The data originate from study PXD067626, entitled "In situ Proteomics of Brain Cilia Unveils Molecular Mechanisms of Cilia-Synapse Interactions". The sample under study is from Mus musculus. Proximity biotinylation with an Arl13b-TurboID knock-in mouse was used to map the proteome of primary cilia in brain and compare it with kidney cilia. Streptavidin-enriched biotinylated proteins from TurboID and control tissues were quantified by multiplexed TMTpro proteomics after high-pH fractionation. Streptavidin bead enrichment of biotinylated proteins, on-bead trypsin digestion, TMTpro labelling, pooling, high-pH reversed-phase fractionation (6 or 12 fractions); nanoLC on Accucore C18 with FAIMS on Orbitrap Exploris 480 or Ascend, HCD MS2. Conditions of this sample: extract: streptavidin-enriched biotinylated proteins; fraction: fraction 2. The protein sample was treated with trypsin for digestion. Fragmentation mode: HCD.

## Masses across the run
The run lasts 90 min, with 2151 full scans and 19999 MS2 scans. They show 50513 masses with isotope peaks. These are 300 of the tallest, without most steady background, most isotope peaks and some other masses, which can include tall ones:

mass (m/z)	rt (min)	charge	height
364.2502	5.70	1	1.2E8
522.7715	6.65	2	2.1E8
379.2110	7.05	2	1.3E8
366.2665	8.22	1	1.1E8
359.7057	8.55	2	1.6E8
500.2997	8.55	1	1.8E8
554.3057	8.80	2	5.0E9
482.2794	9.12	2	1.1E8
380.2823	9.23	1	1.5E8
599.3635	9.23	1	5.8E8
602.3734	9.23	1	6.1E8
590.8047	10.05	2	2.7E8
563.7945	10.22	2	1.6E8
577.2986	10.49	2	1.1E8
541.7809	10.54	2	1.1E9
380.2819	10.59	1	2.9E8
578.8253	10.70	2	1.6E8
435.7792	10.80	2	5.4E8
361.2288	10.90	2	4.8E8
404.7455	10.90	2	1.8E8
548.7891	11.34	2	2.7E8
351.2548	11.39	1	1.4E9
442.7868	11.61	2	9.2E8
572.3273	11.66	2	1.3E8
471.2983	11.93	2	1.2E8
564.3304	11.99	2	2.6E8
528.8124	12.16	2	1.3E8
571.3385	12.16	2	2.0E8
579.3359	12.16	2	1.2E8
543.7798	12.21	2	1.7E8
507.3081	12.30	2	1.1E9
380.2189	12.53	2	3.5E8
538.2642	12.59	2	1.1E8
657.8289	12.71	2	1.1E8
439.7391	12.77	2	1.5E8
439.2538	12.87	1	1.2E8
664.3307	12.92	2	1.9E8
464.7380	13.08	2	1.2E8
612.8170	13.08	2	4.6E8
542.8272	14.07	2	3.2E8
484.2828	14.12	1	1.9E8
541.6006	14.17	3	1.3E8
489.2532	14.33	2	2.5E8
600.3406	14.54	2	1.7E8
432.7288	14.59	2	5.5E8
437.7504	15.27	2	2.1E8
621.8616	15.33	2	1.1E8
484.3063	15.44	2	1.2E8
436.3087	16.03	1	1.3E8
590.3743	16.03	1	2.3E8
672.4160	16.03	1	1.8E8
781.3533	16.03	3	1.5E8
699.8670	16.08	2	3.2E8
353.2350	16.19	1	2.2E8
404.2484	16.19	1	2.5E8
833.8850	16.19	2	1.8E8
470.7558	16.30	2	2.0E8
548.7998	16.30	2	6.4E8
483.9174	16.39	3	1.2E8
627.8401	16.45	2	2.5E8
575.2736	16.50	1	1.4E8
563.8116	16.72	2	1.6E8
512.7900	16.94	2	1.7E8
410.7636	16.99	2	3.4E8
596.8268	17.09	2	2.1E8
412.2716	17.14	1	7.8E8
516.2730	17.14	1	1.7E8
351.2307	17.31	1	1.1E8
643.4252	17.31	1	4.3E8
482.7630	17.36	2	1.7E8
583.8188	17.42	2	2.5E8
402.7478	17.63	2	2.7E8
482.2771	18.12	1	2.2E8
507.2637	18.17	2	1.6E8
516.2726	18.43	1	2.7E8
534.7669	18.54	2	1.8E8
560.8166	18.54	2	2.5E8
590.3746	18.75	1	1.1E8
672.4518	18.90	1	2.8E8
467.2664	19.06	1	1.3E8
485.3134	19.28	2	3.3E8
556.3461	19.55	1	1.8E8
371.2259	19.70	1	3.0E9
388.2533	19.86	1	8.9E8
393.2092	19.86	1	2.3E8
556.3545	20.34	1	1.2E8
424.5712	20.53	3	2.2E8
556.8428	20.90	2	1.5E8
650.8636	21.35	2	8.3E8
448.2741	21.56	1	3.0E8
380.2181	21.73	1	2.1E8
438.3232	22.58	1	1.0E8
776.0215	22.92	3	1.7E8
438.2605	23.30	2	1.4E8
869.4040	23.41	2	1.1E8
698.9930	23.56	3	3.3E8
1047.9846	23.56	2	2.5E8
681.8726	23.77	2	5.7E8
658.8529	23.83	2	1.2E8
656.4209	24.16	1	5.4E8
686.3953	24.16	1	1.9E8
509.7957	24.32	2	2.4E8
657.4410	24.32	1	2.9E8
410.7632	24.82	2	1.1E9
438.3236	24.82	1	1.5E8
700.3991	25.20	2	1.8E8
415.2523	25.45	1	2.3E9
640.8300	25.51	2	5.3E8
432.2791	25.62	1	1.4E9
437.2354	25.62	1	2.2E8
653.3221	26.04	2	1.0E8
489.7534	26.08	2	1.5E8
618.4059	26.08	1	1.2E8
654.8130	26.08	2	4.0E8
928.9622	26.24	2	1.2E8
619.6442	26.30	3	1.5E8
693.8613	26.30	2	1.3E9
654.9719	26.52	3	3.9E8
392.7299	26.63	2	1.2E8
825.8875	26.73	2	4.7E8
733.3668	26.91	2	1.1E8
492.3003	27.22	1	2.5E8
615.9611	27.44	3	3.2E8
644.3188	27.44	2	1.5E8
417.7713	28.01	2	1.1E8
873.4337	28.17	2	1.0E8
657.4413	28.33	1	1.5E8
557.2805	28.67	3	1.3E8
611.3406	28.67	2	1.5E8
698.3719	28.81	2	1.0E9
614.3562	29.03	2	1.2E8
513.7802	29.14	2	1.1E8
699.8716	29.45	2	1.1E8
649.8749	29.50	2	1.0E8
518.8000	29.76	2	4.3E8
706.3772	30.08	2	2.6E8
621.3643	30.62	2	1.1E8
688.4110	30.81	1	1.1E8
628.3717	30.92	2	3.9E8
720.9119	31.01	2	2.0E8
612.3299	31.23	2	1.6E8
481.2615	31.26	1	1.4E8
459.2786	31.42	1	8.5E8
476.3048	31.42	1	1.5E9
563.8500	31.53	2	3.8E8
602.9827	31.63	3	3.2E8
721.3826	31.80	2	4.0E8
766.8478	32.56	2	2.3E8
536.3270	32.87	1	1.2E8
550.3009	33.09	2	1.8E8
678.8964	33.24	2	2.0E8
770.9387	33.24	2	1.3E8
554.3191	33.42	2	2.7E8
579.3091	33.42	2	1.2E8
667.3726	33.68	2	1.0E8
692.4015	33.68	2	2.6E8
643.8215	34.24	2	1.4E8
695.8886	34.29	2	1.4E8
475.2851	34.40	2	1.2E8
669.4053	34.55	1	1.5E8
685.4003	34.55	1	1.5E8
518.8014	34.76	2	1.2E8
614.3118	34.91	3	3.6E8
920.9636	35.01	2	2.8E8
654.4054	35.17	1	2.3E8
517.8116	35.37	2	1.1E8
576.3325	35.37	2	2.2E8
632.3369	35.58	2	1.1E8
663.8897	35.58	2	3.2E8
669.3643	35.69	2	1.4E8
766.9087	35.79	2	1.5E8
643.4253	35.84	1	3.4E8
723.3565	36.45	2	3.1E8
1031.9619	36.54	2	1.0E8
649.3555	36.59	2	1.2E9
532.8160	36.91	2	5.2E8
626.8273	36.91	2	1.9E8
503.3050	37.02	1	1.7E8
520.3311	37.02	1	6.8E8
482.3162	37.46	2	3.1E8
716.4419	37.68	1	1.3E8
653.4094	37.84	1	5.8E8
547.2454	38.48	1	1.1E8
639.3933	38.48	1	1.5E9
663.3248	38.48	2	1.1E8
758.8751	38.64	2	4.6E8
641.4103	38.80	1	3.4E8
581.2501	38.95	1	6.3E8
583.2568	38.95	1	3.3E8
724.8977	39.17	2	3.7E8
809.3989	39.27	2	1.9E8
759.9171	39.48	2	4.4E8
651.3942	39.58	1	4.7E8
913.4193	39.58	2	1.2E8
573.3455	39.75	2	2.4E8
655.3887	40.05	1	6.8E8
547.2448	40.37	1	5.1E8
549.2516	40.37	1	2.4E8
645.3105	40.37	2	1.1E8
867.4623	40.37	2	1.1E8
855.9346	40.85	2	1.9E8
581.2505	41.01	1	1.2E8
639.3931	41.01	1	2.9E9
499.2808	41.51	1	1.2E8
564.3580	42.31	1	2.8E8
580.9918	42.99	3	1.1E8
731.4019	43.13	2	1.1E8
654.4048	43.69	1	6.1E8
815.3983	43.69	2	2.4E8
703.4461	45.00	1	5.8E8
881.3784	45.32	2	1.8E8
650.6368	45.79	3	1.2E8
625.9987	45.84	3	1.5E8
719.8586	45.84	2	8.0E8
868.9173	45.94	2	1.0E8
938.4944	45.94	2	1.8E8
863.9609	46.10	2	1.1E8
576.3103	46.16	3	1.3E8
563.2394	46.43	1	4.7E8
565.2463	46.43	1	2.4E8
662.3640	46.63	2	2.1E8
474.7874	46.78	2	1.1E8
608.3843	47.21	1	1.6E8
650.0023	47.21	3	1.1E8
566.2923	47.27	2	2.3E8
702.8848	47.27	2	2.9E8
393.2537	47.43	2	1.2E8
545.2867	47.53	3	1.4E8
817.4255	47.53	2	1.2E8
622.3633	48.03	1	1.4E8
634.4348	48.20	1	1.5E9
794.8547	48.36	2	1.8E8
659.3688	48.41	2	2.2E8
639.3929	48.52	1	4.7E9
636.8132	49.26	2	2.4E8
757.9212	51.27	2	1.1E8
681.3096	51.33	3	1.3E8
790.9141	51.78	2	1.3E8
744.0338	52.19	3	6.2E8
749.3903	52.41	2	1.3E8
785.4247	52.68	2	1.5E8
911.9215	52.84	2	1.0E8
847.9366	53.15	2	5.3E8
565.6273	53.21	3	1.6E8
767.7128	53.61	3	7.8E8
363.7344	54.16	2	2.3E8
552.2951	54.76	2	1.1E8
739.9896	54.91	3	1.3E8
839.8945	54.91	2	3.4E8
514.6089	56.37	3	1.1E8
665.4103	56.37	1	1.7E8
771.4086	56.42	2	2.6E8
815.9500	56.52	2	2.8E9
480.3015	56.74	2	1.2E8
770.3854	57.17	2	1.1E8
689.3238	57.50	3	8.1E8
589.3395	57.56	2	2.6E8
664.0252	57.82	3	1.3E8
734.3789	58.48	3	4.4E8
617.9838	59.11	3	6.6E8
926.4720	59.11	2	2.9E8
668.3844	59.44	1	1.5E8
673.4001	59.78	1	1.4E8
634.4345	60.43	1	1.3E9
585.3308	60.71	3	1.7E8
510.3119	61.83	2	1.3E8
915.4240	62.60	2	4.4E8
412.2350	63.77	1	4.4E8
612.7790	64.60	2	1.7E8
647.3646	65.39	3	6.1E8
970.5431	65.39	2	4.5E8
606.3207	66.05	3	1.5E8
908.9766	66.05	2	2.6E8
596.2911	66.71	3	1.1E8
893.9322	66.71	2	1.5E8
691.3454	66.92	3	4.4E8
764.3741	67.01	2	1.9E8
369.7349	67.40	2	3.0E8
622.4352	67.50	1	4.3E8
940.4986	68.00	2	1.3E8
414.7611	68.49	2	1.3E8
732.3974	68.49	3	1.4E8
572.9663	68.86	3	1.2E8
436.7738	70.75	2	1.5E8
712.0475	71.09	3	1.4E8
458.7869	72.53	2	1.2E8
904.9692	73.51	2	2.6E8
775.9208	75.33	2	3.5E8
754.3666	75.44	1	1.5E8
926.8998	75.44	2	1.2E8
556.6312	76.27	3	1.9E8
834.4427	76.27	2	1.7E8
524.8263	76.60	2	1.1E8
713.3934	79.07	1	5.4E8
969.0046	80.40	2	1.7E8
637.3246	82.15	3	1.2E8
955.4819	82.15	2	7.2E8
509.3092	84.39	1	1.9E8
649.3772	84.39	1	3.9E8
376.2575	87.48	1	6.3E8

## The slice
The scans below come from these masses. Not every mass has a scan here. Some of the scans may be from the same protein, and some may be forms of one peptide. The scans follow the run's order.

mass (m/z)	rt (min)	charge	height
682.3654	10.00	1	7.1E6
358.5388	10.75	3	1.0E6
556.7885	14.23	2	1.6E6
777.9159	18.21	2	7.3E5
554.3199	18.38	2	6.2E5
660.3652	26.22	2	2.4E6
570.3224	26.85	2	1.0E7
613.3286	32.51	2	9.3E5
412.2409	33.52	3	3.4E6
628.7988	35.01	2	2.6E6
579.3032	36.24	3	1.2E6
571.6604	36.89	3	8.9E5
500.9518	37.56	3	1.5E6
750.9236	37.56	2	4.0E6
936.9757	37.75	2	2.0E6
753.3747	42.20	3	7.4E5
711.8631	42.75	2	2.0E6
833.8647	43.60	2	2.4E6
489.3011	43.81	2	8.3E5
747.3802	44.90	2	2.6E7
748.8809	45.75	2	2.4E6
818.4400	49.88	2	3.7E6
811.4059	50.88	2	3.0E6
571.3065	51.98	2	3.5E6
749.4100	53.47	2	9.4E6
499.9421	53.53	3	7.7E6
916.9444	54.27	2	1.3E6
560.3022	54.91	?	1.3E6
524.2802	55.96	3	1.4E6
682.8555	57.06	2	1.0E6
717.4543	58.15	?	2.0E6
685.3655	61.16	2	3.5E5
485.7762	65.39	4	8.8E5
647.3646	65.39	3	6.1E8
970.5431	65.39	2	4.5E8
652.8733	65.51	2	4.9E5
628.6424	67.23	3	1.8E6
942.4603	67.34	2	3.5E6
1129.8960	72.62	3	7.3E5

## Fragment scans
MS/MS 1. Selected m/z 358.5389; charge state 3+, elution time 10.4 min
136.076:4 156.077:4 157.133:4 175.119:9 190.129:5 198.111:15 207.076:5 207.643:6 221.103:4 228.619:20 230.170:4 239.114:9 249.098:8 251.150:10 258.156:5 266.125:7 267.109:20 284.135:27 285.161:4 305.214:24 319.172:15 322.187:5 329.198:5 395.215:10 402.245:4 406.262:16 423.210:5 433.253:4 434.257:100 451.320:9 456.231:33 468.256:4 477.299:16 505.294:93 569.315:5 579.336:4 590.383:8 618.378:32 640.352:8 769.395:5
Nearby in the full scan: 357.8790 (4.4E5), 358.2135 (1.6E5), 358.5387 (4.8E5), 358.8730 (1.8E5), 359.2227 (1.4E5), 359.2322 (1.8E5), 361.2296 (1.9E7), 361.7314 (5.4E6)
Top candidate: unassigned

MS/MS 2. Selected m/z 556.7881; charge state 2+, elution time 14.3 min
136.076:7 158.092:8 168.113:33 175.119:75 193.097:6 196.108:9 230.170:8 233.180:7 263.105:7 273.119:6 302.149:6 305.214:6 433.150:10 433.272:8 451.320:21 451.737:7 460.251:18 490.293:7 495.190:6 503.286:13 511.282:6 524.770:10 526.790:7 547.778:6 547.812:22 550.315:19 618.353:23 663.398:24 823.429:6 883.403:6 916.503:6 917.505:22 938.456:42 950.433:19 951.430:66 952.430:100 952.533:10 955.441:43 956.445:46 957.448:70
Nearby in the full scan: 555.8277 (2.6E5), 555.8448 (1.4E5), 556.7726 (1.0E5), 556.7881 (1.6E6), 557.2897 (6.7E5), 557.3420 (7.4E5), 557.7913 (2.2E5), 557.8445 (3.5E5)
Top candidate: (tmtpro)-SSALC(cam)DR - probable
Labelled peaks: 175.12 -> y1 +R, 550.32 -> b3 +(tmtpro)-SSA, 663.40 -> b4 +L, 823.43 -> b5 +C(cam), 938.46 -> b6 +D, 158.09 -> y1-NH3, 273.12 -> y2-NH3, 433.15 -> y3-NH3, 547.78 -> precursor-H2O^2, 305.21 -> tag ion

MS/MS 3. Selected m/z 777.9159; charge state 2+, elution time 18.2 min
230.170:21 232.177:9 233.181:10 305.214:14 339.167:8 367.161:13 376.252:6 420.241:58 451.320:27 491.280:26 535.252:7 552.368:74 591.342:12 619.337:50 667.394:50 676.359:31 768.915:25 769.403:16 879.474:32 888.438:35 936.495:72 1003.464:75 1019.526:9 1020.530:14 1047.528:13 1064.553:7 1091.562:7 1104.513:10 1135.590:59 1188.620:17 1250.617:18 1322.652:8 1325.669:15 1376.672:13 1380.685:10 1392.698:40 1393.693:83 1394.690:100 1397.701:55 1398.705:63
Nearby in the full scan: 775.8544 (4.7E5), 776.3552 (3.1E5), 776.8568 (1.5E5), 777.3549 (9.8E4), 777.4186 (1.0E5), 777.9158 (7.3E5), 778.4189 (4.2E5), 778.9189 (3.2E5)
Top candidate: (tmtpro)-DAQGPDDTK(tmtpro) - confident
Labelled peaks: 451.32 -> y1 +K(tmtpro), 552.37 -> y2 +T, 667.39 -> y3 +D, 879.47 -> y5 +PD, 936.50 -> y6 +G, 1064.55 -> y7 +Q, 1135.59 -> y8 +A, 420.24 -> b1 +(tmtpro)-D, 491.28 -> b2 +A, 619.34 -> b3 +Q, 676.36 -> b4 +G, 888.44 -> b6 +PD, 1003.46 -> b7 +D, 1104.51 -> b8 +T, 1047.53 -> y7-NH3, 591.34 -> a3, 768.92 -> precursor-H2O^2, 769.40 -> precursor-NH3^2, 305.21 -> tag ion

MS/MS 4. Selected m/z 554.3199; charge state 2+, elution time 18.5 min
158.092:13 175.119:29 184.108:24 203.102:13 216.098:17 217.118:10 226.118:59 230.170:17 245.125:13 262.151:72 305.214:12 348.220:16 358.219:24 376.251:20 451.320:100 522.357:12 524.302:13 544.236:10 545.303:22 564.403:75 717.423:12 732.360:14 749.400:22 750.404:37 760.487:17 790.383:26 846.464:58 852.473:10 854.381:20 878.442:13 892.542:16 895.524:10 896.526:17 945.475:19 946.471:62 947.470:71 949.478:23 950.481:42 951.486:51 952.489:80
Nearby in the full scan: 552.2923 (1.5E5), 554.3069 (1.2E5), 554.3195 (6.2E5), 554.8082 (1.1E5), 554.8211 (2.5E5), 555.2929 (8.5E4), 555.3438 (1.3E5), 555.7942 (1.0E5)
Top candidate: SQDNVIK(tmtpro) - probable
Labelled peaks: 451.32 -> y1 +K(tmtpro), 564.40 -> y2 +I, 892.54 -> y5 +DNV, 216.10 -> b2 +SQ, 544.24 -> b5 +DNV, 760.49 -> y4-NH3, 305.21 -> tag ion

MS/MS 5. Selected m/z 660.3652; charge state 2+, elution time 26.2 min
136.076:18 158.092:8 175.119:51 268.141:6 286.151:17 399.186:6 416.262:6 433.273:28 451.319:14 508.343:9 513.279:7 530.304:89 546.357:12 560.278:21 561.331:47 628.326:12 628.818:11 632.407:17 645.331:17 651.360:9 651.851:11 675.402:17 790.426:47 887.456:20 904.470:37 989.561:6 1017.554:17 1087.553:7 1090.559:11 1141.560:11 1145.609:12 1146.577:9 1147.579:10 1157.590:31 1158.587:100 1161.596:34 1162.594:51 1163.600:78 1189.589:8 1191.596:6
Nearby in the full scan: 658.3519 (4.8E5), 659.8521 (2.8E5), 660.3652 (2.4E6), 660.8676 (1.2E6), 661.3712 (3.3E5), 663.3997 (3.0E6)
Top candidate: (tmtpro)-QLEDNIQR - confident
Labelled peaks: 175.12 -> y1 +R, 416.26 -> y3 +IQ, 530.30 -> y4 +N, 645.33 -> y5 +D, 887.46 -> y7 +LE, 433.27 -> b1 +(tmtpro)-Q, 546.36 -> b2 +L, 675.40 -> b3 +E, 790.43 -> b4 +D, 904.47 -> b5 +N, 1017.55 -> b6 +I, 1145.61 -> b7 +Q, 158.09 -> y1-NH3, 286.15 -> y2-NH3, 513.28 -> y4-NH3, 989.56 -> a6, 651.36 -> precursor-H2O^2, 651.85 -> precursor-NH3^2

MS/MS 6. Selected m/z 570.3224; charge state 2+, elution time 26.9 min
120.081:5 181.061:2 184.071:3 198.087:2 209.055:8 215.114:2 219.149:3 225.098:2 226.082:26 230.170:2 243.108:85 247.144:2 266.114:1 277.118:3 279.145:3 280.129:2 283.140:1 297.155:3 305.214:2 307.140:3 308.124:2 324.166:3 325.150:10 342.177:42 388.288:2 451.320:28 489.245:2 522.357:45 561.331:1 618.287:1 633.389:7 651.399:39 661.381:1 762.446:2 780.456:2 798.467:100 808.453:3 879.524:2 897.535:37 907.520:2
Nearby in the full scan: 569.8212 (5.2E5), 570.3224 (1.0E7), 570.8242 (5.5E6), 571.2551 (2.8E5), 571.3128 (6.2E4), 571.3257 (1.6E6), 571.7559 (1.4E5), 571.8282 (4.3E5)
Top candidate: NQVFEAK(tmtpro) - confident
Labelled peaks: 451.32 -> y1 +K(tmtpro), 522.36 -> y2 +A, 651.40 -> y3 +E, 798.47 -> y4 +F, 897.54 -> y5 +V, 243.11 -> b2 +NQ, 342.18 -> b3 +V, 489.25 -> b4 +F, 618.29 -> b5 +E, 633.39 -> y3-H2O, 780.46 -> y4-H2O, 879.52 -> y5-H2O, 225.10 -> b2-H2O, 226.08 -> b2-NH3, 324.17 -> b3-H2O, 325.15 -> b3-NH3, 215.11 -> a2, 219.15 -> int. VF-CO, 247.14 -> int. VF, 277.12 -> int. FE, 120.08 -> immonium F, 305.21 -> tag ion

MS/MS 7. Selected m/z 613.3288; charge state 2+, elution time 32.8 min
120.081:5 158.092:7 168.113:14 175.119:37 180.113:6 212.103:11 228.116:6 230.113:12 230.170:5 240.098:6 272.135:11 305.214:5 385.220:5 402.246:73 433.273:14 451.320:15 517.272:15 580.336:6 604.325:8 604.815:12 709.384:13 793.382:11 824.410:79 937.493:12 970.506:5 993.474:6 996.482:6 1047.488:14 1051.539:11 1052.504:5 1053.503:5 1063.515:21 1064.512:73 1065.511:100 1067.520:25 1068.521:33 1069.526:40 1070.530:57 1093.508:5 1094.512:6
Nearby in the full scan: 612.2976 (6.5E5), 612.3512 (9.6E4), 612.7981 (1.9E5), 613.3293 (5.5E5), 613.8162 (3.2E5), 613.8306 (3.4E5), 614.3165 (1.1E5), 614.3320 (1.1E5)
Top candidate: (tmtpro)-QFEDLNR - confident
Labelled peaks: 175.12 -> y1 +R, 402.25 -> y3 +LN, 517.27 -> y4 +D, 793.38 -> y6 +FE, 433.27 -> b1 +(tmtpro)-Q, 580.34 -> b2 +F, 709.38 -> b3 +E, 824.41 -> b4 +D, 937.49 -> b5 +L, 1051.54 -> b6 +N, 158.09 -> y1-NH3, 272.14 -> y2-NH3, 385.22 -> y3-NH3, 604.33 -> precursor-H2O^2, 604.82 -> precursor-NH3^2, 120.08 -> immonium F, 305.21 -> tag ion

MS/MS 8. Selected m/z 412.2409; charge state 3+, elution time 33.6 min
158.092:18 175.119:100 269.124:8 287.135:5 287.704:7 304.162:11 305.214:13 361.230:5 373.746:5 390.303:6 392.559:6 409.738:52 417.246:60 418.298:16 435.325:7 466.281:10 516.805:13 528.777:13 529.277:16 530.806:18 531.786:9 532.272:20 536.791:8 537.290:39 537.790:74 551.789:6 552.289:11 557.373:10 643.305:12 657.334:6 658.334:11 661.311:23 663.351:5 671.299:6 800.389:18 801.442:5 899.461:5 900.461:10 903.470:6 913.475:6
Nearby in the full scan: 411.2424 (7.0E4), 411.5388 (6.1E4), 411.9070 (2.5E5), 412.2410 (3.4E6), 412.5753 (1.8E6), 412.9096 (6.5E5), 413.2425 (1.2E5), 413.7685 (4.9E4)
Top candidate: (tmtpro)-LREDLER - confident
Labelled peaks: 175.12 -> y1 +R, 304.16 -> y2 +E, 417.25 -> y3 +L, 532.27 -> y4 +D, 661.31 -> y5 +E, 418.30 -> b1 +(tmtpro)-L, 287.70 -> b2^2 +R, 409.74 -> b4^2 +ED, 466.28 -> b5^2 +L, 530.81 -> b6^2 +E, 158.09 -> y1-NH3, 287.14 -> y2-NH3, 643.31 -> y5-H2O, 800.39 -> y6-NH3, 557.37 -> b2-NH3, 801.44 -> b4-NH3, 390.30 -> a1, 305.21 -> tag ion

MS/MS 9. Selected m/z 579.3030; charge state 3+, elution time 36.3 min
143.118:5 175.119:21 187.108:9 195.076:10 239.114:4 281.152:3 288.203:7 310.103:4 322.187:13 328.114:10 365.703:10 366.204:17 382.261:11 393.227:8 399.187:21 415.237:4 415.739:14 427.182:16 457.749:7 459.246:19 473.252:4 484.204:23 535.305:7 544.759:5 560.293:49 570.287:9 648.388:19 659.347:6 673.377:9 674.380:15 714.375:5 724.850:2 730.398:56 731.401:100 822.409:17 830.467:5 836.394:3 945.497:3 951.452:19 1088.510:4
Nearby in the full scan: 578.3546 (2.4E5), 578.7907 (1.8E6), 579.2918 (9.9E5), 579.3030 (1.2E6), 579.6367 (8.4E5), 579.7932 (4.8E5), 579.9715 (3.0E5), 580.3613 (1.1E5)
Top candidate: (tmtpro)-ETLHEYNQELR - confident
Labelled peaks: 175.12 -> y1 +R, 288.20 -> y2 +L, 659.35 -> y5 +NQE, 822.41 -> y6 +Y, 951.45 -> y7 +E, 1088.51 -> y8 +H, 544.76 -> y8^2, 535.31 -> b2 +(tmtpro)-ET, 648.39 -> b3 +L, 393.23 -> b4^2 +H, 457.75 -> b5^2 +E, 724.85 -> b9^2

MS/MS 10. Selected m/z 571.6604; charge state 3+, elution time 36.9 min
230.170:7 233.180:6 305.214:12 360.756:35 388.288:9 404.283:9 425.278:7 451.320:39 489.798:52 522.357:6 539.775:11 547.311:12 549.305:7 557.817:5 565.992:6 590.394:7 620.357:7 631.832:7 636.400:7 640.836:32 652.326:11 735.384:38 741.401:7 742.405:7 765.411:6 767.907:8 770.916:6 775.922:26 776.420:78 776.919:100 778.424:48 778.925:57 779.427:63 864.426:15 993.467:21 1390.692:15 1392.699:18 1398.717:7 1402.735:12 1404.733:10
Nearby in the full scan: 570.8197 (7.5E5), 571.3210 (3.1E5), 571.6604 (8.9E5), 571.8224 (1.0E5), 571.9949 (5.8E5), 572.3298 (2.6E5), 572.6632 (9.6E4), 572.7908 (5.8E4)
Top candidate: (tmtpro)-VSEDEELRK(tmtpro) - confident
Labelled peaks: 451.32 -> y1 +K(tmtpro), 360.76 -> y3^2 +LR, 425.28 -> y4^2 +E, 489.80 -> y5^2 +E, 547.31 -> y6^2 +D, 404.28 -> b1 +(tmtpro)-V, 620.36 -> b3 +SE, 735.38 -> b4 +D, 864.43 -> b5 +E, 993.47 -> b6 +E, 631.83 -> b8^2 +LR, 590.39 -> y2-NH3, 305.21 -> tag ion

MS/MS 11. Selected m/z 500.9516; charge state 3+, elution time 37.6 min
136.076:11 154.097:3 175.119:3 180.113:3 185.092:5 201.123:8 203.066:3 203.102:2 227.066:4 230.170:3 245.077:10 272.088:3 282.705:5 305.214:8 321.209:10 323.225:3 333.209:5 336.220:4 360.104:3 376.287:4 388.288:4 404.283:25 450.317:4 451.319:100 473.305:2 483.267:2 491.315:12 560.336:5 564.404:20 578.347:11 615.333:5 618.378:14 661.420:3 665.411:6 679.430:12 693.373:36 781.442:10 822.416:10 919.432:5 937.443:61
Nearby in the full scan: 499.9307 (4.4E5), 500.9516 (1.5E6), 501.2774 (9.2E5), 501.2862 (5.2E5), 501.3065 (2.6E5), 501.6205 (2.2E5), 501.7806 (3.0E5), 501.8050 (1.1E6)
Top candidate: (tmtpro)-VSSDEDLK(tmtpro) - confident
Labelled peaks: 451.32 -> y1 +K(tmtpro), 564.40 -> y2 +L, 282.71 -> y2^2, 679.43 -> y3 +D, 404.28 -> b1 +(tmtpro)-V, 491.32 -> b2 +S, 578.35 -> b3 +S, 693.37 -> b4 +D, 822.42 -> b5 +E, 937.44 -> b6 +D, 661.42 -> y3-H2O, 473.31 -> b2-H2O, 560.34 -> b3-H2O, 919.43 -> b6-H2O, 376.29 -> a1, 203.07 -> int. SD, 227.07 -> int. DE-H2O, 245.08 -> int. DE, 360.10 -> int. DED, 305.21 -> tag ion

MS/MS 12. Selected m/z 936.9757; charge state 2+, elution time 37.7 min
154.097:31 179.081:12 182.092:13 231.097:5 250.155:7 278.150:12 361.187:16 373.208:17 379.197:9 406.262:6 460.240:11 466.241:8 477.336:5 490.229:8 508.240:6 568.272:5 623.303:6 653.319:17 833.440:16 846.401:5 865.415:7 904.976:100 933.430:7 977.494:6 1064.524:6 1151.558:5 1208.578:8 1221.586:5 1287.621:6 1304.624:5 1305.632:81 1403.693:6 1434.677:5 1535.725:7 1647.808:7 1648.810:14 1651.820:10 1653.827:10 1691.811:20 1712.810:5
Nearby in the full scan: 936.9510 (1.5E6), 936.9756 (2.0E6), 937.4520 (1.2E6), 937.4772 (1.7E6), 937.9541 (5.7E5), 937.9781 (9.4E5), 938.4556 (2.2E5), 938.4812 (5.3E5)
Top candidate: (tmtpro)-TVM(ox)VQEGNVEGAYR - probable
Labelled peaks: 466.24 -> y4, 865.42 -> y8, 1221.59 -> y11 +VQE, 406.26 -> b1 +(tmtpro)-T, 1304.62 -> y12-CH4SO, 1403.69 -> y13-CH4SO, 477.34 -> a2, 904.98 -> precursor-CH4SO^2

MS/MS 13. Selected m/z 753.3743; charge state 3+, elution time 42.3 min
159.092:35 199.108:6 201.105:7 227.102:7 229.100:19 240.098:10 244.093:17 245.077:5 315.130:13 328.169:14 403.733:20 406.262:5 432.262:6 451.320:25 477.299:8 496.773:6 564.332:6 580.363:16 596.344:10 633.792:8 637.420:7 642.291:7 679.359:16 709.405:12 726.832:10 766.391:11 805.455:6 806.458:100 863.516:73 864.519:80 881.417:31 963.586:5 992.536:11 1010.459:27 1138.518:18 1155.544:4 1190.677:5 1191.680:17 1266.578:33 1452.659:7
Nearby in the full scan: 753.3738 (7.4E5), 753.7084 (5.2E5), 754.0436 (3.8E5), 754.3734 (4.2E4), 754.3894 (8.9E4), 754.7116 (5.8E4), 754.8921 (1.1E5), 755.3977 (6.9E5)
Top candidate: (tmtpro)-TASDSDEQQWPEEK(tmtpro) - confident
Labelled peaks: 451.32 -> y1 +K(tmtpro), 580.36 -> y2 +E, 709.41 -> y3 +E, 806.46 -> y4 +P, 403.73 -> y4^2, 992.54 -> y5 +W, 496.77 -> y5^2, 406.26 -> b1 +(tmtpro)-T, 477.30 -> b2 +A, 564.33 -> b3 +S, 679.36 -> b4 +D, 766.39 -> b5 +S, 881.42 -> b6 +D, 1010.46 -> b7 +E, 1138.52 -> b8 +Q, 1266.58 -> b9 +Q, 1452.66 -> b10 +W, 199.11 -> int. PE-CO, 227.10 -> int. PE, 245.08 -> int. DE, 159.09 -> immonium W

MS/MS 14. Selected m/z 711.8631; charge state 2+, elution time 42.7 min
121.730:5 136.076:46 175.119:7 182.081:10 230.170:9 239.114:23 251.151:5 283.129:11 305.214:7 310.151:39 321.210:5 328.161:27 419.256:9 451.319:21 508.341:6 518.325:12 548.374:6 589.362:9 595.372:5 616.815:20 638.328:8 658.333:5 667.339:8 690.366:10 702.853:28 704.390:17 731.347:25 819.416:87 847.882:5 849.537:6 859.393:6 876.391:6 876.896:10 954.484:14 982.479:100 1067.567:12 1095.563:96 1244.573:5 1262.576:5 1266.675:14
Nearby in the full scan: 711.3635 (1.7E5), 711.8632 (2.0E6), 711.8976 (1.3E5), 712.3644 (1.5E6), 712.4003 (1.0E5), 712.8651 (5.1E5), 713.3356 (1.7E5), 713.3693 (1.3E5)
Top candidate: (tmtpro)-NVADDYIHTA - confident
Labelled peaks: 328.16 -> y3 +HTA, 419.26 -> b1 +(tmtpro)-N, 518.33 -> b2 +V, 589.36 -> b3 +A, 704.39 -> b4 +D, 819.42 -> b5 +D, 982.48 -> b6 +Y, 1095.56 -> b7 +I, 616.82 -> b8^2 +H, 667.34 -> b9^2 +T, 310.15 -> y3-H2O, 658.33 -> b9-H2O^2, 954.48 -> a6, 1067.57 -> a7, 702.85 -> precursor-H2O^2, 239.11 -> int. HT, 251.15 -> int. IH, 136.08 -> immonium Y, 305.21 -> tag ion

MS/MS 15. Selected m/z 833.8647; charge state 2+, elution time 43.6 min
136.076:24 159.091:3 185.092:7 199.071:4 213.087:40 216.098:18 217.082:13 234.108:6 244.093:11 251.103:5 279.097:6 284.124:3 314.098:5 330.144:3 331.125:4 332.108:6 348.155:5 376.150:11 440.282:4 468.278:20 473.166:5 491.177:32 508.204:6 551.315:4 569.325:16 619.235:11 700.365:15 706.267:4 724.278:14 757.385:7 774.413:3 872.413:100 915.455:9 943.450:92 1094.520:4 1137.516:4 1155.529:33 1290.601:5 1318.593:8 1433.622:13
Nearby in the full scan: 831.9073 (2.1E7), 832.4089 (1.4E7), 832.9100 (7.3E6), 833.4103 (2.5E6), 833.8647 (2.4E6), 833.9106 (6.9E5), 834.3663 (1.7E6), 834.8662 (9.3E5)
Top candidate: (tmtpro)-YTMGDAPDYDQS - confident
Labelled peaks: 234.11 -> y2 +QS, 724.28 -> y6, 468.28 -> b1 +(tmtpro)-Y, 569.33 -> b2 +T, 700.37 -> b3 +M, 757.39 -> b4 +G, 872.41 -> b5 +D, 943.45 -> b6 +A, 1155.53 -> b8 +PD, 1318.59 -> b9 +Y, 1433.62 -> b10 +D, 216.10 -> y2-H2O, 217.08 -> y2-NH3, 331.13 -> y3-H2O, 332.11 -> y3-NH3, 706.27 -> y6-H2O, 551.32 -> b2-H2O, 1137.52 -> b8-H2O, 440.28 -> a1, 915.46 -> a6, 1290.60 -> a9, 185.09 -> int. PD-CO, 213.09 -> int. PD, 244.09 -> int. DQ, 251.10 -> int. DY-CO, 279.10 -> int. DY, 284.12 -> int. DAP, 376.15 -> int. PDY, 491.18 -> int. PDYD, 619.24 -> int. PDYDQ, 136.08 -> immonium Y

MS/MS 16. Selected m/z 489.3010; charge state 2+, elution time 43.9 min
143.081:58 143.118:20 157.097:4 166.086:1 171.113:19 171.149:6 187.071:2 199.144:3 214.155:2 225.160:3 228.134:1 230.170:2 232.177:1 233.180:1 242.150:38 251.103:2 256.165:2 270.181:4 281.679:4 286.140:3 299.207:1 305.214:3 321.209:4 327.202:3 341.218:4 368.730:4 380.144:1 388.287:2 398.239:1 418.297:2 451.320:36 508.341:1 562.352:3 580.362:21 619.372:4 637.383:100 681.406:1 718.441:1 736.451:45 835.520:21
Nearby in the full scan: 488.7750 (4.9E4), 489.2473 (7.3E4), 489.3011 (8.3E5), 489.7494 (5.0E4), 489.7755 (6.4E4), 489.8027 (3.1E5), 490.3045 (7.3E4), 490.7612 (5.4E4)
Top candidate: AAVVEGK(tmtpro) - confident
Labelled peaks: 451.32 -> y1 +K(tmtpro), 508.34 -> y2 +G, 637.38 -> y3 +E, 736.45 -> y4 +V, 368.73 -> y4^2, 835.52 -> y5 +V, 143.08 -> b2 +AA, 242.15 -> b3 +V, 341.22 -> b4 +V, 619.37 -> y3-H2O, 718.44 -> y4-H2O, 214.16 -> a3, 143.12 -> int. AV-CO, 171.11 -> int. AV, 171.15 -> int. VV-CO, 187.07 -> int. EG, 199.14 -> int. VV, 270.18 -> int. AVV, 286.14 -> int. VEG, 305.21 -> tag ion

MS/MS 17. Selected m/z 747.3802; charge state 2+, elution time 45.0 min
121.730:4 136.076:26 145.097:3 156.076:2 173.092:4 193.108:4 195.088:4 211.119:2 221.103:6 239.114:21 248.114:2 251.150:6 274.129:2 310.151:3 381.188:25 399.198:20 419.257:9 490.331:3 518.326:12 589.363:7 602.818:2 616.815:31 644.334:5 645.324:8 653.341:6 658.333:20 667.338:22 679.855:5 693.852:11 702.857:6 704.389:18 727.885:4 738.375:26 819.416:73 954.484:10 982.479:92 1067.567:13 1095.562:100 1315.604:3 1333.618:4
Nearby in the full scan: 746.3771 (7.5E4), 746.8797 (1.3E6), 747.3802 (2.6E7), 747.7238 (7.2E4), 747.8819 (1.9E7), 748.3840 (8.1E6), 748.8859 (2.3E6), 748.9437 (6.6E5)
Compared with scan 14, the neutral mass is about 71.03 Da heavier. Shared peaks include scan 14's b2, b3, b4, b5, b6, b7, b8^2 and b9^2. Moved by the same mass: that scan's y3 to 399.20 (y4 here).
Top candidate: (tmtpro)-NVADDYIHTAA - confident
Labelled peaks: 399.20 -> y4, 419.26 -> b1 +(tmtpro)-N, 518.33 -> b2 +V, 589.36 -> b3 +A, 704.39 -> b4 +D, 819.42 -> b5 +D, 982.48 -> b6 +Y, 1095.56 -> b7 +I, 616.82 -> b8^2 +H, 667.34 -> b9^2 +T, 702.86 -> b10^2 +A, 381.19 -> y4-H2O, 658.33 -> b9-H2O^2, 693.85 -> b10-H2O^2, 490.33 -> a2, 954.48 -> a6, 1067.57 -> a7, 738.38 -> precursor-H2O^2, 145.10 -> int. TA-CO, 173.09 -> int. TA, 211.12 -> int. HT-CO, 221.10 -> int. HT-H2O, 239.11 -> int. HT, 251.15 -> int. IH, 310.15 -> int. HTA, 136.08 -> immonium Y

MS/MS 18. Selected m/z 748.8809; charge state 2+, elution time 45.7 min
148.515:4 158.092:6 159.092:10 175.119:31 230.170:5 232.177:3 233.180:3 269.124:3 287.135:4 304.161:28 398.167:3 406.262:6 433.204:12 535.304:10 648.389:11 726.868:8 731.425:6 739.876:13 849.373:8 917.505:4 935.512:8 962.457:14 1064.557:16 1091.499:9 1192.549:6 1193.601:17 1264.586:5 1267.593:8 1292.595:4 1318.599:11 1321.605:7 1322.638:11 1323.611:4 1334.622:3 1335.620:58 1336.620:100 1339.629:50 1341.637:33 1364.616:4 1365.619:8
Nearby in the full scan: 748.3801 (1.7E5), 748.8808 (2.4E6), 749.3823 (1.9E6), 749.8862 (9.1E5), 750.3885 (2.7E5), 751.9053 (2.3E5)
Top candidate: (tmtpro)-TELTWEEER - confident
Labelled peaks: 175.12 -> y1 +R, 304.16 -> y2 +E, 433.20 -> y3 +E, 849.37 -> y6 +TWE, 962.46 -> y7 +L, 1091.50 -> y8 +E, 406.26 -> b1 +(tmtpro)-T, 535.30 -> b2 +E, 648.39 -> b3 +L, 935.51 -> b5 +TW, 1064.56 -> b6 +E, 1193.60 -> b7 +E, 1322.64 -> b8 +E, 158.09 -> y1-NH3, 287.14 -> y2-NH3, 731.43 -> b4-H2O, 917.51 -> b5-H2O, 739.88 -> precursor-H2O^2, 159.09 -> immonium W

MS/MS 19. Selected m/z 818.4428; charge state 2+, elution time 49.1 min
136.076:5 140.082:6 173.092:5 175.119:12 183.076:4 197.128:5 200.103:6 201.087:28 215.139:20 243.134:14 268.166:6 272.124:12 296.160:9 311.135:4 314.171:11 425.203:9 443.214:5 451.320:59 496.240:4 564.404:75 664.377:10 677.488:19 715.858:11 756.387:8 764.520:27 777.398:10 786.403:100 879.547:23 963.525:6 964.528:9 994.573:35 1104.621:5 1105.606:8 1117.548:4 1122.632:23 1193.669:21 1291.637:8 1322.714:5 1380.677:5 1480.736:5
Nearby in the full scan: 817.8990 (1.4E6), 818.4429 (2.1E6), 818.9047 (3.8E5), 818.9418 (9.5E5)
Top candidate: ELAEAQDDSILK(tmtpro) - confident
Labelled peaks: 451.32 -> y1 +K(tmtpro), 564.40 -> y2 +L, 677.49 -> y3 +I, 764.52 -> y4 +S, 879.55 -> y5 +D, 994.57 -> y6 +D, 1122.63 -> y7 +Q, 1193.67 -> y8 +A, 1322.71 -> y9 +E, 243.13 -> b2 +EL, 314.17 -> b3 +A, 443.21 -> b4 +E, 1104.62 -> y7-H2O, 1105.61 -> y7-NH3, 296.16 -> b3-H2O, 425.20 -> b4-H2O, 496.24 -> b5-H2O, 215.14 -> a2, 173.09 -> int. AE-CO, 183.08 -> int. AE-H2O, 200.10 -> int. AQ, 201.09 -> int. AE, 272.12 -> int. AEA

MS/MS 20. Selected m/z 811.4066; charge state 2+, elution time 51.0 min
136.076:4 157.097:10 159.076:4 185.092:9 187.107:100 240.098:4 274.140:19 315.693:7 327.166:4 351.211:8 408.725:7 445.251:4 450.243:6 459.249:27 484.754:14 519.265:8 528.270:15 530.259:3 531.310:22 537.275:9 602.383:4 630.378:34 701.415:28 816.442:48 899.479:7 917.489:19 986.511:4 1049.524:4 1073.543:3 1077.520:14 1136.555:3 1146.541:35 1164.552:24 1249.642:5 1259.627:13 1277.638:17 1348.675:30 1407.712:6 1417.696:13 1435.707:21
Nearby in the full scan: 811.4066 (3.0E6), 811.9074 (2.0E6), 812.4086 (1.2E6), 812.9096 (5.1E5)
Top candidate: (tmtpro)-PEVADTC(cam)SLASPA - confident
Labelled peaks: 187.11 -> y2 +PA, 274.14 -> y3 +S, 531.31 -> b2 +(tmtpro)-PE, 630.38 -> b3 +V, 701.42 -> b4 +A, 816.44 -> b5 +D, 917.49 -> b6 +T, 1077.52 -> b7 +C(cam), 1164.55 -> b8 +S, 1277.64 -> b9 +L, 1348.68 -> b10 +A, 1435.71 -> b11 +S, 327.17 -> y4-H2O, 899.48 -> b6-H2O, 1146.54 -> b8-H2O, 1259.63 -> b9-H2O, 1417.70 -> b11-H2O, 602.38 -> a3, 1049.52 -> a7, 1136.56 -> a8, 1249.64 -> a9, 1407.71 -> a11, 157.10 -> int. SP-CO, 159.08 -> int. AS, 185.09 -> int. SP

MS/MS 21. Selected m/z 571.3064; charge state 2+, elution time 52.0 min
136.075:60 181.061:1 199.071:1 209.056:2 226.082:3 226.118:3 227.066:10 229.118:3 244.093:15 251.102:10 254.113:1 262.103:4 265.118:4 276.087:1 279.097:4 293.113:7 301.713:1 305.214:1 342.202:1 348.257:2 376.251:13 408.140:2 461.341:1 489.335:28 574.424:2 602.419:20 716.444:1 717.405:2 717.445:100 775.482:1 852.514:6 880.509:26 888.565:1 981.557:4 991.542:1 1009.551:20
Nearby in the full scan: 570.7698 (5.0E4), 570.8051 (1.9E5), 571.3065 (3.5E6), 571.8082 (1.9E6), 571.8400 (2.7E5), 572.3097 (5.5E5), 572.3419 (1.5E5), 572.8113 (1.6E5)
Top candidate: (tmtpro)-ALIDYEN - confident
Labelled peaks: 262.10 -> y2 +EN, 376.25 -> b1 +(tmtpro)-A, 489.34 -> b2 +L, 602.42 -> b3 +I, 717.45 -> b4 +D, 880.51 -> b5 +Y, 1009.55 -> b6 +E, 244.09 -> y2-H2O, 408.14 -> y3-NH3, 991.54 -> b6-H2O, 348.26 -> a1, 461.34 -> a2, 574.42 -> a3, 852.51 -> a5, 981.56 -> a6, 229.12 -> int. ID, 251.10 -> int. DY-CO, 265.12 -> int. YE-CO, 279.10 -> int. DY, 293.11 -> int. YE, 342.20 -> int. LID, 136.08 -> immonium Y, 305.21 -> tag ion

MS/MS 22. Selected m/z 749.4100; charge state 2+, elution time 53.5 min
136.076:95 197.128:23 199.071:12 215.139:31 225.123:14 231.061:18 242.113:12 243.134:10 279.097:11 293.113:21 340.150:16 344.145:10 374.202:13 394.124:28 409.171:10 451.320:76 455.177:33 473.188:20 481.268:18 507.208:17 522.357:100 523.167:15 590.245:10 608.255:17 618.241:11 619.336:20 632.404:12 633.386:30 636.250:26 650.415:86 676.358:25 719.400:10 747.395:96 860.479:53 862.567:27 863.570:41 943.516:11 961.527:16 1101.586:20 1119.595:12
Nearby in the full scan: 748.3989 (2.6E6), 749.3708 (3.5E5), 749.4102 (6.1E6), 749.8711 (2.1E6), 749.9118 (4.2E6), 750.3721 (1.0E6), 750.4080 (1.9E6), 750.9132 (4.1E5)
Top candidate: EIDDYIVQAK(tmtpro) - confident
Labelled peaks: 451.32 -> y1 +K(tmtpro), 522.36 -> y2 +A, 650.42 -> y3 +Q, 862.57 -> y5 +IV, 243.13 -> b2 +EI, 473.19 -> b4 +DD, 636.25 -> b5 +Y, 632.40 -> y3-H2O, 633.39 -> y3-NH3, 619.34 -> y8-H2O^2, 225.12 -> b2-H2O, 340.15 -> b3-H2O, 455.18 -> b4-H2O, 618.24 -> b5-H2O, 215.14 -> a2, 608.26 -> a5, 231.06 -> int. DD, 279.10 -> int. DY, 344.15 -> int. IDD, 394.12 -> int. DDY, 507.21 -> int. IDDY, 136.08 -> immonium Y

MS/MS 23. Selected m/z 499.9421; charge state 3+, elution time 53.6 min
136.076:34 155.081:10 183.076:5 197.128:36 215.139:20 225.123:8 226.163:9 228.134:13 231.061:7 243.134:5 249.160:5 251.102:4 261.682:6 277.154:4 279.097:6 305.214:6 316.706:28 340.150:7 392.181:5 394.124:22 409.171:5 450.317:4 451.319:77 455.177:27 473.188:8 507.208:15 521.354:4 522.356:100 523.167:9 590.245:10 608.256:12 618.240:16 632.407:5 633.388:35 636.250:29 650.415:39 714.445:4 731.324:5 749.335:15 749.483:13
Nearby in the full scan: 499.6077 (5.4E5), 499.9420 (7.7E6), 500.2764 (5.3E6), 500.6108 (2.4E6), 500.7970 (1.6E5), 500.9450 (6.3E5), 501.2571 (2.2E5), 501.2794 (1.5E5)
The same neutral mass as scan 22, at another charge and at about the same time. Recurring here: that scan's b2, b4, b5, y1, y2 and y3.
Top candidate: EIDDYIVQAK(tmtpro) - confident
Labelled peaks: 451.32 -> y1 +K(tmtpro), 226.16 -> y1^2, 522.36 -> y2 +A, 261.68 -> y2^2, 650.42 -> y3 +Q, 749.48 -> y4 +V, 243.13 -> b2 +EI, 473.19 -> b4 +DD, 636.25 -> b5 +Y, 749.34 -> b6 +I, 632.41 -> y3-H2O, 633.39 -> y3-NH3, 225.12 -> b2-H2O, 340.15 -> b3-H2O, 455.18 -> b4-H2O, 618.24 -> b5-H2O, 731.32 -> b6-H2O, 215.14 -> a2, 608.26 -> a5, 228.13 -> int. VQ, 231.06 -> int. DD, 249.16 -> int. YI-CO, 251.10 -> int. DY-CO, 277.15 -> int. YI, 279.10 -> int. DY, 392.18 -> int. DYI, 394.12 -> int. DDY, 507.21 -> int. IDDY, 136.08 -> immonium Y, 305.21 -> tag ion

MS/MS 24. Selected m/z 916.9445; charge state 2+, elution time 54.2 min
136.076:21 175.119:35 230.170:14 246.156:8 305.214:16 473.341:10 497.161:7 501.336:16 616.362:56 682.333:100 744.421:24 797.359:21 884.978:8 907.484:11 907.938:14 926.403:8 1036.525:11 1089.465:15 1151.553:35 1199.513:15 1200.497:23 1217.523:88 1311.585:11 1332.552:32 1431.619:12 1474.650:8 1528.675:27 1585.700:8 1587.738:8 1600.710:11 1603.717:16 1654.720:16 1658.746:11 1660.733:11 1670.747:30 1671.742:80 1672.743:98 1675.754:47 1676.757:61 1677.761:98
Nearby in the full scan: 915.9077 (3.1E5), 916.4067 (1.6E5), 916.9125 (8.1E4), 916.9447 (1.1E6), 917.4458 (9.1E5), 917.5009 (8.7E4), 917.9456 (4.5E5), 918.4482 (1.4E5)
Top candidate: (tmtpro)-PVDQYEDC(cam)YLAR - confident
Labelled peaks: 175.12 -> y1 +R, 246.16 -> y2 +A, 682.33 -> y5 +C(cam)YL, 797.36 -> y6 +D, 926.40 -> y7 +E, 1089.47 -> y8 +Y, 1217.52 -> y9 +Q, 1332.55 -> y10 +D, 1431.62 -> y11 +V, 501.34 -> b2 +(tmtpro)-PV, 616.36 -> b3 +D, 744.42 -> b4 +Q, 907.48 -> b5 +Y, 1036.53 -> b6 +E, 1151.55 -> b7 +D, 1311.59 -> b8 +C(cam), 1474.65 -> b9 +Y, 1587.74 -> b10 +L, 1199.51 -> y9-H2O, 1200.50 -> y9-NH3, 473.34 -> a2, 907.94 -> precursor-H2O^2, 136.08 -> immonium Y, 305.21 -> tag ion

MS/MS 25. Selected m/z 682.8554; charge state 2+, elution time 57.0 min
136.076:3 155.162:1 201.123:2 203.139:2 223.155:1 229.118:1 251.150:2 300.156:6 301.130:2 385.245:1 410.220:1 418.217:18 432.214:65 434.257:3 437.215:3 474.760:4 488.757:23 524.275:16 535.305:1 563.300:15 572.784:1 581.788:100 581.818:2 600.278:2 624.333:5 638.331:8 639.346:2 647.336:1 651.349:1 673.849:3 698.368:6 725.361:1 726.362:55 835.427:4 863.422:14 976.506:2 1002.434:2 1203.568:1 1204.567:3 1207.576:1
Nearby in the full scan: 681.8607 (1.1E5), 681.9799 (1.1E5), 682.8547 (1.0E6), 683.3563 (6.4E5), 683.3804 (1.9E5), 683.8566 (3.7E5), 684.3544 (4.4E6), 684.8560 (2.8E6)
Top candidate: (tmtpro)-EEYHLADLA - confident
Labelled peaks: 203.14 -> y2 +LA, 639.35 -> y6, 434.26 -> b1 +(tmtpro)-E, 563.30 -> b2 +E, 726.36 -> b3 +Y, 863.42 -> b4 +H, 432.21 -> b4^2, 976.51 -> b5 +L, 488.76 -> b5^2, 524.28 -> b6^2 +A, 581.79 -> b7^2 +D, 638.33 -> b8^2 +L, 300.16 -> y3-H2O, 572.78 -> b7-H2O^2, 535.31 -> a2, 698.37 -> a3, 835.43 -> a4, 673.85 -> precursor-H2O^2, 201.12 -> int. DL-CO, 223.16 -> int. HL-CO, 229.12 -> int. DL, 251.15 -> int. HL, 301.13 -> int. YH, 437.22 -> int. HLAD, 136.08 -> immonium Y

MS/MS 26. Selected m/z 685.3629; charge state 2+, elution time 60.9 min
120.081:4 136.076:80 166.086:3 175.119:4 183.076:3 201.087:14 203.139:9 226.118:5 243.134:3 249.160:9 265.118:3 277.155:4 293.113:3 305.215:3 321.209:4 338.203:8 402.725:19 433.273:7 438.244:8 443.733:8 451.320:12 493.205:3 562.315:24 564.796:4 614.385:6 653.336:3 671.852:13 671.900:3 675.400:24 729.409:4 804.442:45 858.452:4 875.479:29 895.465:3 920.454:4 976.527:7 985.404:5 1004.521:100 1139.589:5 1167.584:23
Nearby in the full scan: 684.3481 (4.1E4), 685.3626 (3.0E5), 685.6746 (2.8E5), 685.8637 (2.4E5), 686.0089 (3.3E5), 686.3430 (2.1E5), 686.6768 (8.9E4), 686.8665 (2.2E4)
Top candidate: (tmtpro)-QELEAEYLA - confident
Labelled peaks: 203.14 -> y2 +LA, 433.27 -> b1 +(tmtpro)-Q, 562.32 -> b2 +E, 675.40 -> b3 +L, 804.44 -> b4 +E, 875.48 -> b5 +A, 1004.52 -> b6 +E, 1167.58 -> b7 +Y, 858.45 -> b5-NH3, 976.53 -> a6, 1139.59 -> a7, 183.08 -> int. EA-H2O, 201.09 -> int. EA, 243.13 -> int. EL, 249.16 -> int. YL-CO, 265.12 -> int. EY-CO, 277.16 -> int. YL, 293.11 -> int. EY, 136.08 -> immonium Y, 305.22 -> tag ion

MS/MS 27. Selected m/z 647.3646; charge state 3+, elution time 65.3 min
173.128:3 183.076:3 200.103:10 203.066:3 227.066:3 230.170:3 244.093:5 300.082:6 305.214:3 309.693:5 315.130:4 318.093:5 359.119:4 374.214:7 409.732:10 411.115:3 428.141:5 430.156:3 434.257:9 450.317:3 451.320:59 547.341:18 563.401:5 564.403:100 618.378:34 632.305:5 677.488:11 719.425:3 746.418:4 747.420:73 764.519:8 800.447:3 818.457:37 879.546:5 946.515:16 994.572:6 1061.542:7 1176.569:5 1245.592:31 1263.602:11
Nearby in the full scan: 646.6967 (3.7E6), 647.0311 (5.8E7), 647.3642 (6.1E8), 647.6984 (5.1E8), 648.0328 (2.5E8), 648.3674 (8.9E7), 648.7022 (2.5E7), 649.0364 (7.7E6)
Relative to scan 19, this peptide measures about 304.20 Da heavier. Shared peaks include that scan's y1, y2, y3, y4, y5 and y6. Moved by the same mass: that scan's b2 to 547.34, b3 to 618.38, b4 to 747.42.
Top candidate: (tmtpro)-ELAEAQDDSILK(tmtpro) - confident
Labelled peaks: 451.32 -> y1 +K(tmtpro), 564.40 -> y2 +L, 677.49 -> y3 +I, 764.52 -> y4 +S, 879.55 -> y5 +D, 994.57 -> y6 +D, 434.26 -> b1 +(tmtpro)-E, 547.34 -> b2 +L, 618.38 -> b3 +A, 747.42 -> b4 +E, 818.46 -> b5 +A, 946.52 -> b6 +Q, 1061.54 -> b7 +D, 1176.57 -> b8 +D, 1263.60 -> b9 +S, 800.45 -> b5-H2O, 1245.59 -> b9-H2O, 719.43 -> a4, 200.10 -> int. AQ, 203.07 -> int. DS, 244.09 -> int. QD, 300.08 -> int. DDS-H2O, 315.13 -> int. AQD, 318.09 -> int. DDS, 359.12 -> int. QDD, 430.16 -> int. AQDD, 305.21 -> tag ion

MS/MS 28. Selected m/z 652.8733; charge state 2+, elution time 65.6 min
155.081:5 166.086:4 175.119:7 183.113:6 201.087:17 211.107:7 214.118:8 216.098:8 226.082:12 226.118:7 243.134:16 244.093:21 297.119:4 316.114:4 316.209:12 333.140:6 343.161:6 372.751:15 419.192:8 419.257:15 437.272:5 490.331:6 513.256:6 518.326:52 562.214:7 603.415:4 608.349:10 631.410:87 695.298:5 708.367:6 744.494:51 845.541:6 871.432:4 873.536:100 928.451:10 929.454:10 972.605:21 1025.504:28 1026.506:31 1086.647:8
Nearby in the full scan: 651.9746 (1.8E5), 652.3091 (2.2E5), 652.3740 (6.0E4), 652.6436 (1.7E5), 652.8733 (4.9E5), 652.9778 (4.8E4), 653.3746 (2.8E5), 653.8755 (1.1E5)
Top candidate: (tmtpro)-NVILEVNEA - confident
Labelled peaks: 333.14 -> y3 +NEA, 419.26 -> b1 +(tmtpro)-N, 518.33 -> b2 +V, 631.41 -> b3 +I, 744.49 -> b4 +L, 873.54 -> b5 +E, 972.61 -> b6 +V, 1086.65 -> b7 +N, 201.09 -> y2-H2O, 316.11 -> y3-NH3, 490.33 -> a2, 603.42 -> a3, 845.54 -> a5, 214.12 -> int. VN, 216.10 -> int. NE-CO, 226.08 -> int. NE-H2O, 243.13 -> int. LE, 244.09 -> int. NE, 343.16 -> int. EVN

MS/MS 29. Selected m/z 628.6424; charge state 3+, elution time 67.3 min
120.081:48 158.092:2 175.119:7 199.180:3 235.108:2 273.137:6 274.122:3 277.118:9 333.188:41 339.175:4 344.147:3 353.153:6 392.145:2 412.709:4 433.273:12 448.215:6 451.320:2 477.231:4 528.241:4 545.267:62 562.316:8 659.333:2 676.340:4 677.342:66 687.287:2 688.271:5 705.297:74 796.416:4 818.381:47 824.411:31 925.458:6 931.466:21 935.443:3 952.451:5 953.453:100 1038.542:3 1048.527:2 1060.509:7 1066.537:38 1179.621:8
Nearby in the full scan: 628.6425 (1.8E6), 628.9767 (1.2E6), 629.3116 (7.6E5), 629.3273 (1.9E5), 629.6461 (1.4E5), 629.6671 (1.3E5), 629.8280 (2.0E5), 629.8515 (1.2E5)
Top candidate: (tmtpro)-QEDFELLC(cam)PDGTR - confident
Labelled peaks: 175.12 -> y1 +R, 333.19 -> y3 +GT, 448.22 -> y4 +D, 545.27 -> y5 +P, 273.14 -> y5^2, 705.30 -> y6 +C(cam), 353.15 -> y6^2, 818.38 -> y7 +L, 931.47 -> y8 +L, 1060.51 -> y9 +E, 433.27 -> b1 +(tmtpro)-Q, 562.32 -> b2 +E, 677.34 -> b3 +D, 824.41 -> b4 +F, 953.45 -> b5 +E, 1066.54 -> b6 +L, 1179.62 -> b7 +L, 158.09 -> y1-NH3, 528.24 -> y5-NH3, 687.29 -> y6-H2O, 688.27 -> y6-NH3, 344.15 -> y6-H2O^2, 659.33 -> b3-H2O, 935.44 -> b5-H2O, 1048.53 -> b6-H2O, 796.42 -> a4, 925.46 -> a5, 1038.54 -> a6, 274.12 -> int. LC(cam), 277.12 -> int. FE, 392.15 -> int. EDF, 120.08 -> immonium F

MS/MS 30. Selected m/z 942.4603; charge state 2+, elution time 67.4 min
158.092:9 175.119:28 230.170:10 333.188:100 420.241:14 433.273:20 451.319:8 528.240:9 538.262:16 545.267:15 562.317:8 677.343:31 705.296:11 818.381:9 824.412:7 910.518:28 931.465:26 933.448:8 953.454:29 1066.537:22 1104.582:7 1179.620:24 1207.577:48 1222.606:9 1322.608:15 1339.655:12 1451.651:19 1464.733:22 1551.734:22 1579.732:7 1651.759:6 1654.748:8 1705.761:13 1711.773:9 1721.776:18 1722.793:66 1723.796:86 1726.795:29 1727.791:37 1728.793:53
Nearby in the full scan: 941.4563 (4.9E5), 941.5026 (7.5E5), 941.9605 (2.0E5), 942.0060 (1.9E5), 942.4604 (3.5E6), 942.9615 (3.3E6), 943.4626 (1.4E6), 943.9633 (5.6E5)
Same neutral mass as scan 29, in a different charge state and at about the same time. Shared peaks include scan 29's b6, b7, y1, y3, y5, y6, y7 and y8.
Top candidate: (tmtpro)-QEDFELLC(cam)PDGTR - confident
Labelled peaks: 175.12 -> y1 +R, 333.19 -> y3 +GT, 545.27 -> y5 +PD, 705.30 -> y6 +C(cam), 818.38 -> y7 +L, 931.47 -> y8 +L, 1207.58 -> y10 +FE, 1322.61 -> y11 +D, 1451.65 -> y12 +E, 433.27 -> b1 +(tmtpro)-Q, 562.32 -> b2 +E, 677.34 -> b3 +D, 824.41 -> b4 +F, 953.45 -> b5 +E, 1066.54 -> b6 +L, 1179.62 -> b7 +L, 1339.66 -> b8 +C(cam), 1551.73 -> b10 +PD, 158.09 -> y1-NH3, 528.24 -> y5-NH3, 933.45 -> precursor-H2O^2

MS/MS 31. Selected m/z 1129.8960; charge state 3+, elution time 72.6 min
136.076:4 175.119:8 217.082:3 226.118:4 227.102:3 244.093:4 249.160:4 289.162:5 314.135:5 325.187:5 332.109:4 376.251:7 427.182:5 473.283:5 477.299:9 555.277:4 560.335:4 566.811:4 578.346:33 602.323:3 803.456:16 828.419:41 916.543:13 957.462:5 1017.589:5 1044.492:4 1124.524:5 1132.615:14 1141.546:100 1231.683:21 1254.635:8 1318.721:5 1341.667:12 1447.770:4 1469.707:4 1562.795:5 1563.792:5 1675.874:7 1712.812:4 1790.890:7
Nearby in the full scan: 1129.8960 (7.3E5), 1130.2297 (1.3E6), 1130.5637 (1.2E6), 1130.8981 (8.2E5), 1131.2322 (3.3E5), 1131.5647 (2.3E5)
Top candidate: (tmtpro)-ATTPQLTDVSEDLDQQSLPSEPEEALNR - confident
Labelled peaks: 175.12 -> y1 +R, 289.16 -> y2 +N, 473.28 -> y4 +AL, 602.32 -> y5 +E, 828.42 -> y7 +PE, 957.46 -> y8 +E, 1044.49 -> y9 +S, 1141.55 -> y10 +P, 1254.64 -> y11 +L, 1341.67 -> y12 +S, 1712.81 -> y15 +DQQ, 376.25 -> b1 +(tmtpro)-A, 477.30 -> b2 +T, 578.35 -> b3 +T, 803.46 -> b5 +PQ, 916.54 -> b6 +L, 1017.59 -> b7 +T, 1132.62 -> b8 +D, 1231.68 -> b9 +V, 1318.72 -> b10 +S, 1447.77 -> b11 +E, 1562.80 -> b12 +D, 1675.87 -> b13 +L, 1790.89 -> b14 +D, 1124.52 -> y10-NH3, 560.34 -> b3-H2O, 217.08 -> int. TD, 226.12 -> int. PQ, 227.10 -> int. EP, 244.09 -> int. DQ, 314.14 -> int. PSE, 332.11 -> int. SED, 427.18 -> int. PEEA, 555.28 -> int. PQLTD, 1563.79 -> b12 isotope

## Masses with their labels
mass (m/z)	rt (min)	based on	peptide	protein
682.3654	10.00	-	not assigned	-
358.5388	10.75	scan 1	not assigned	-
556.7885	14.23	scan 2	(tmtpro)-SSALC(cam)DR	Ppp2r2d
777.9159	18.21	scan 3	(tmtpro)-DAQGPDDTK(tmtpro)	Pds5b
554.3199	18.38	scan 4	SQDNVIK(tmtpro)	Cse1l
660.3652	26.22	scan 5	(tmtpro)-QLEDNIQR	Pakap
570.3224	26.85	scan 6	NQVFEAK(tmtpro)	Gstm7
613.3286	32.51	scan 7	(tmtpro)-QFEDLNR	Gnai3 (or a close relative)
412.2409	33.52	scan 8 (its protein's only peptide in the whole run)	(tmtpro)-LREDLER	Rps18 (rests on one peptide)
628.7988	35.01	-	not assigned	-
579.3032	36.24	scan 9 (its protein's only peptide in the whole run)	(tmtpro)-ETLHEYNQELR	Tenm1 (rests on one peptide)
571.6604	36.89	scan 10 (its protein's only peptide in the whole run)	(tmtpro)-VSEDEELRK(tmtpro)	Tdrkh (rests on one peptide)
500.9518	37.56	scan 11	(tmtpro)-VSSDEDLK(tmtpro)	Snx5
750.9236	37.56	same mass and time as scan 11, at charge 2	(tmtpro)-VSSDEDLK(tmtpro)	Snx5
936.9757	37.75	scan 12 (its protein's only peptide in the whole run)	(tmtpro)-TVM(ox)VQEGNVEGAYR	Mrps21 (rests on one peptide)
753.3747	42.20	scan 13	(tmtpro)-TASDSDEQQWPEEK(tmtpro)	Pds5b
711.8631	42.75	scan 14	(tmtpro)-NVADDYIHTA	Snx5
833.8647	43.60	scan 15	(tmtpro)-YTMGDAPDYDQS	Gstm7
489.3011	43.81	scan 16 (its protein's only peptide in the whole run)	AAVVEGK(tmtpro)	Clstn1 (rests on one peptide)
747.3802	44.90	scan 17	(tmtpro)-NVADDYIHTAA	Snx5
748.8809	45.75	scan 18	(tmtpro)-TELTWEEER	Mrps27
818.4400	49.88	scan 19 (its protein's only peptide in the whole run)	ELAEAQDDSILK(tmtpro)	Atp5me (rests on one peptide)
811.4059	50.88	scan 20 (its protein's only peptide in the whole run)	(tmtpro)-PEVADTC(cam)SLASPA	Lta4h (rests on one peptide)
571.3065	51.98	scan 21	(tmtpro)-ALIDYEN	Snx5
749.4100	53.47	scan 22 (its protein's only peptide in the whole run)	EIDDYIVQAK(tmtpro)	Reep3 (rests on one peptide)
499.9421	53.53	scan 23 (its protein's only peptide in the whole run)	EIDDYIVQAK(tmtpro)	Reep3 (rests on one peptide)
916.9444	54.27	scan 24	(tmtpro)-PVDQYEDC(cam)YLAR	Tf
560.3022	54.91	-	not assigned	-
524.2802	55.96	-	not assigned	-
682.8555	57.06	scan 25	(tmtpro)-EEYHLADLA	Mrps27
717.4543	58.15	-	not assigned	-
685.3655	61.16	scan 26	(tmtpro)-QELEAEYLA	Snx5 (or a close relative)
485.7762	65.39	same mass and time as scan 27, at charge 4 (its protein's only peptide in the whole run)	(tmtpro)-ELAEAQDDSILK(tmtpro)	Atp5me (rests on one peptide)
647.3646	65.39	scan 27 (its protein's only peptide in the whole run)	(tmtpro)-ELAEAQDDSILK(tmtpro)	Atp5me (rests on one peptide)
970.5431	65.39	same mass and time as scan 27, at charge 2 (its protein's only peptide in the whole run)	(tmtpro)-ELAEAQDDSILK(tmtpro)	Atp5me (rests on one peptide)
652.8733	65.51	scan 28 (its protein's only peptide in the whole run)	(tmtpro)-NVILEVNEA	Diaph1 (rests on one peptide)
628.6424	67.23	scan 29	(tmtpro)-QEDFELLC(cam)PDGTR	Tf
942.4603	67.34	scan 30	(tmtpro)-QEDFELLC(cam)PDGTR	Tf
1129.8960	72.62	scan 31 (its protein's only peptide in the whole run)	(tmtpro)-ATTPQLTDVSEDLDQQSLPSEPEEALNR	Retreg2 (rests on one peptide)

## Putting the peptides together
- Scans 3 and 13: 2 peptides of Sister chromatid cohesion protein PDS5 homolog B (Pds5b, Q4VA53). These scans cover residues 1052-1060 and 1253-1266 of its 1446 residues.
- Scans 6 and 15: 2 peptides of Glutathione S-transferase Mu 7 (Gstm7, Q80W21). These scans cover residues 33-44 and 167-173 of its 218 residues.
- Scans 11, 14, 17, 21 and 26: 5 peptides of Sorting nexin-5 (Snx5, Q9D8U8). These scans cover residues 126-134, 239-249, 283-290 and 315-321 of its 404 residues. 1 of the peptides could also come from a close relative.
- Scans 18 and 25: 2 peptides of Small ribosomal subunit protein mS27 (Mrps27, Q8BK72). These scans cover residues 46-54 and 194-202 of its 415 residues.
- Scans 24, 29 and 30: 2 peptides of Serotransferrin (Tf, Q921I1). These scans cover residues 253-264 and 576-588 of its 697 residues.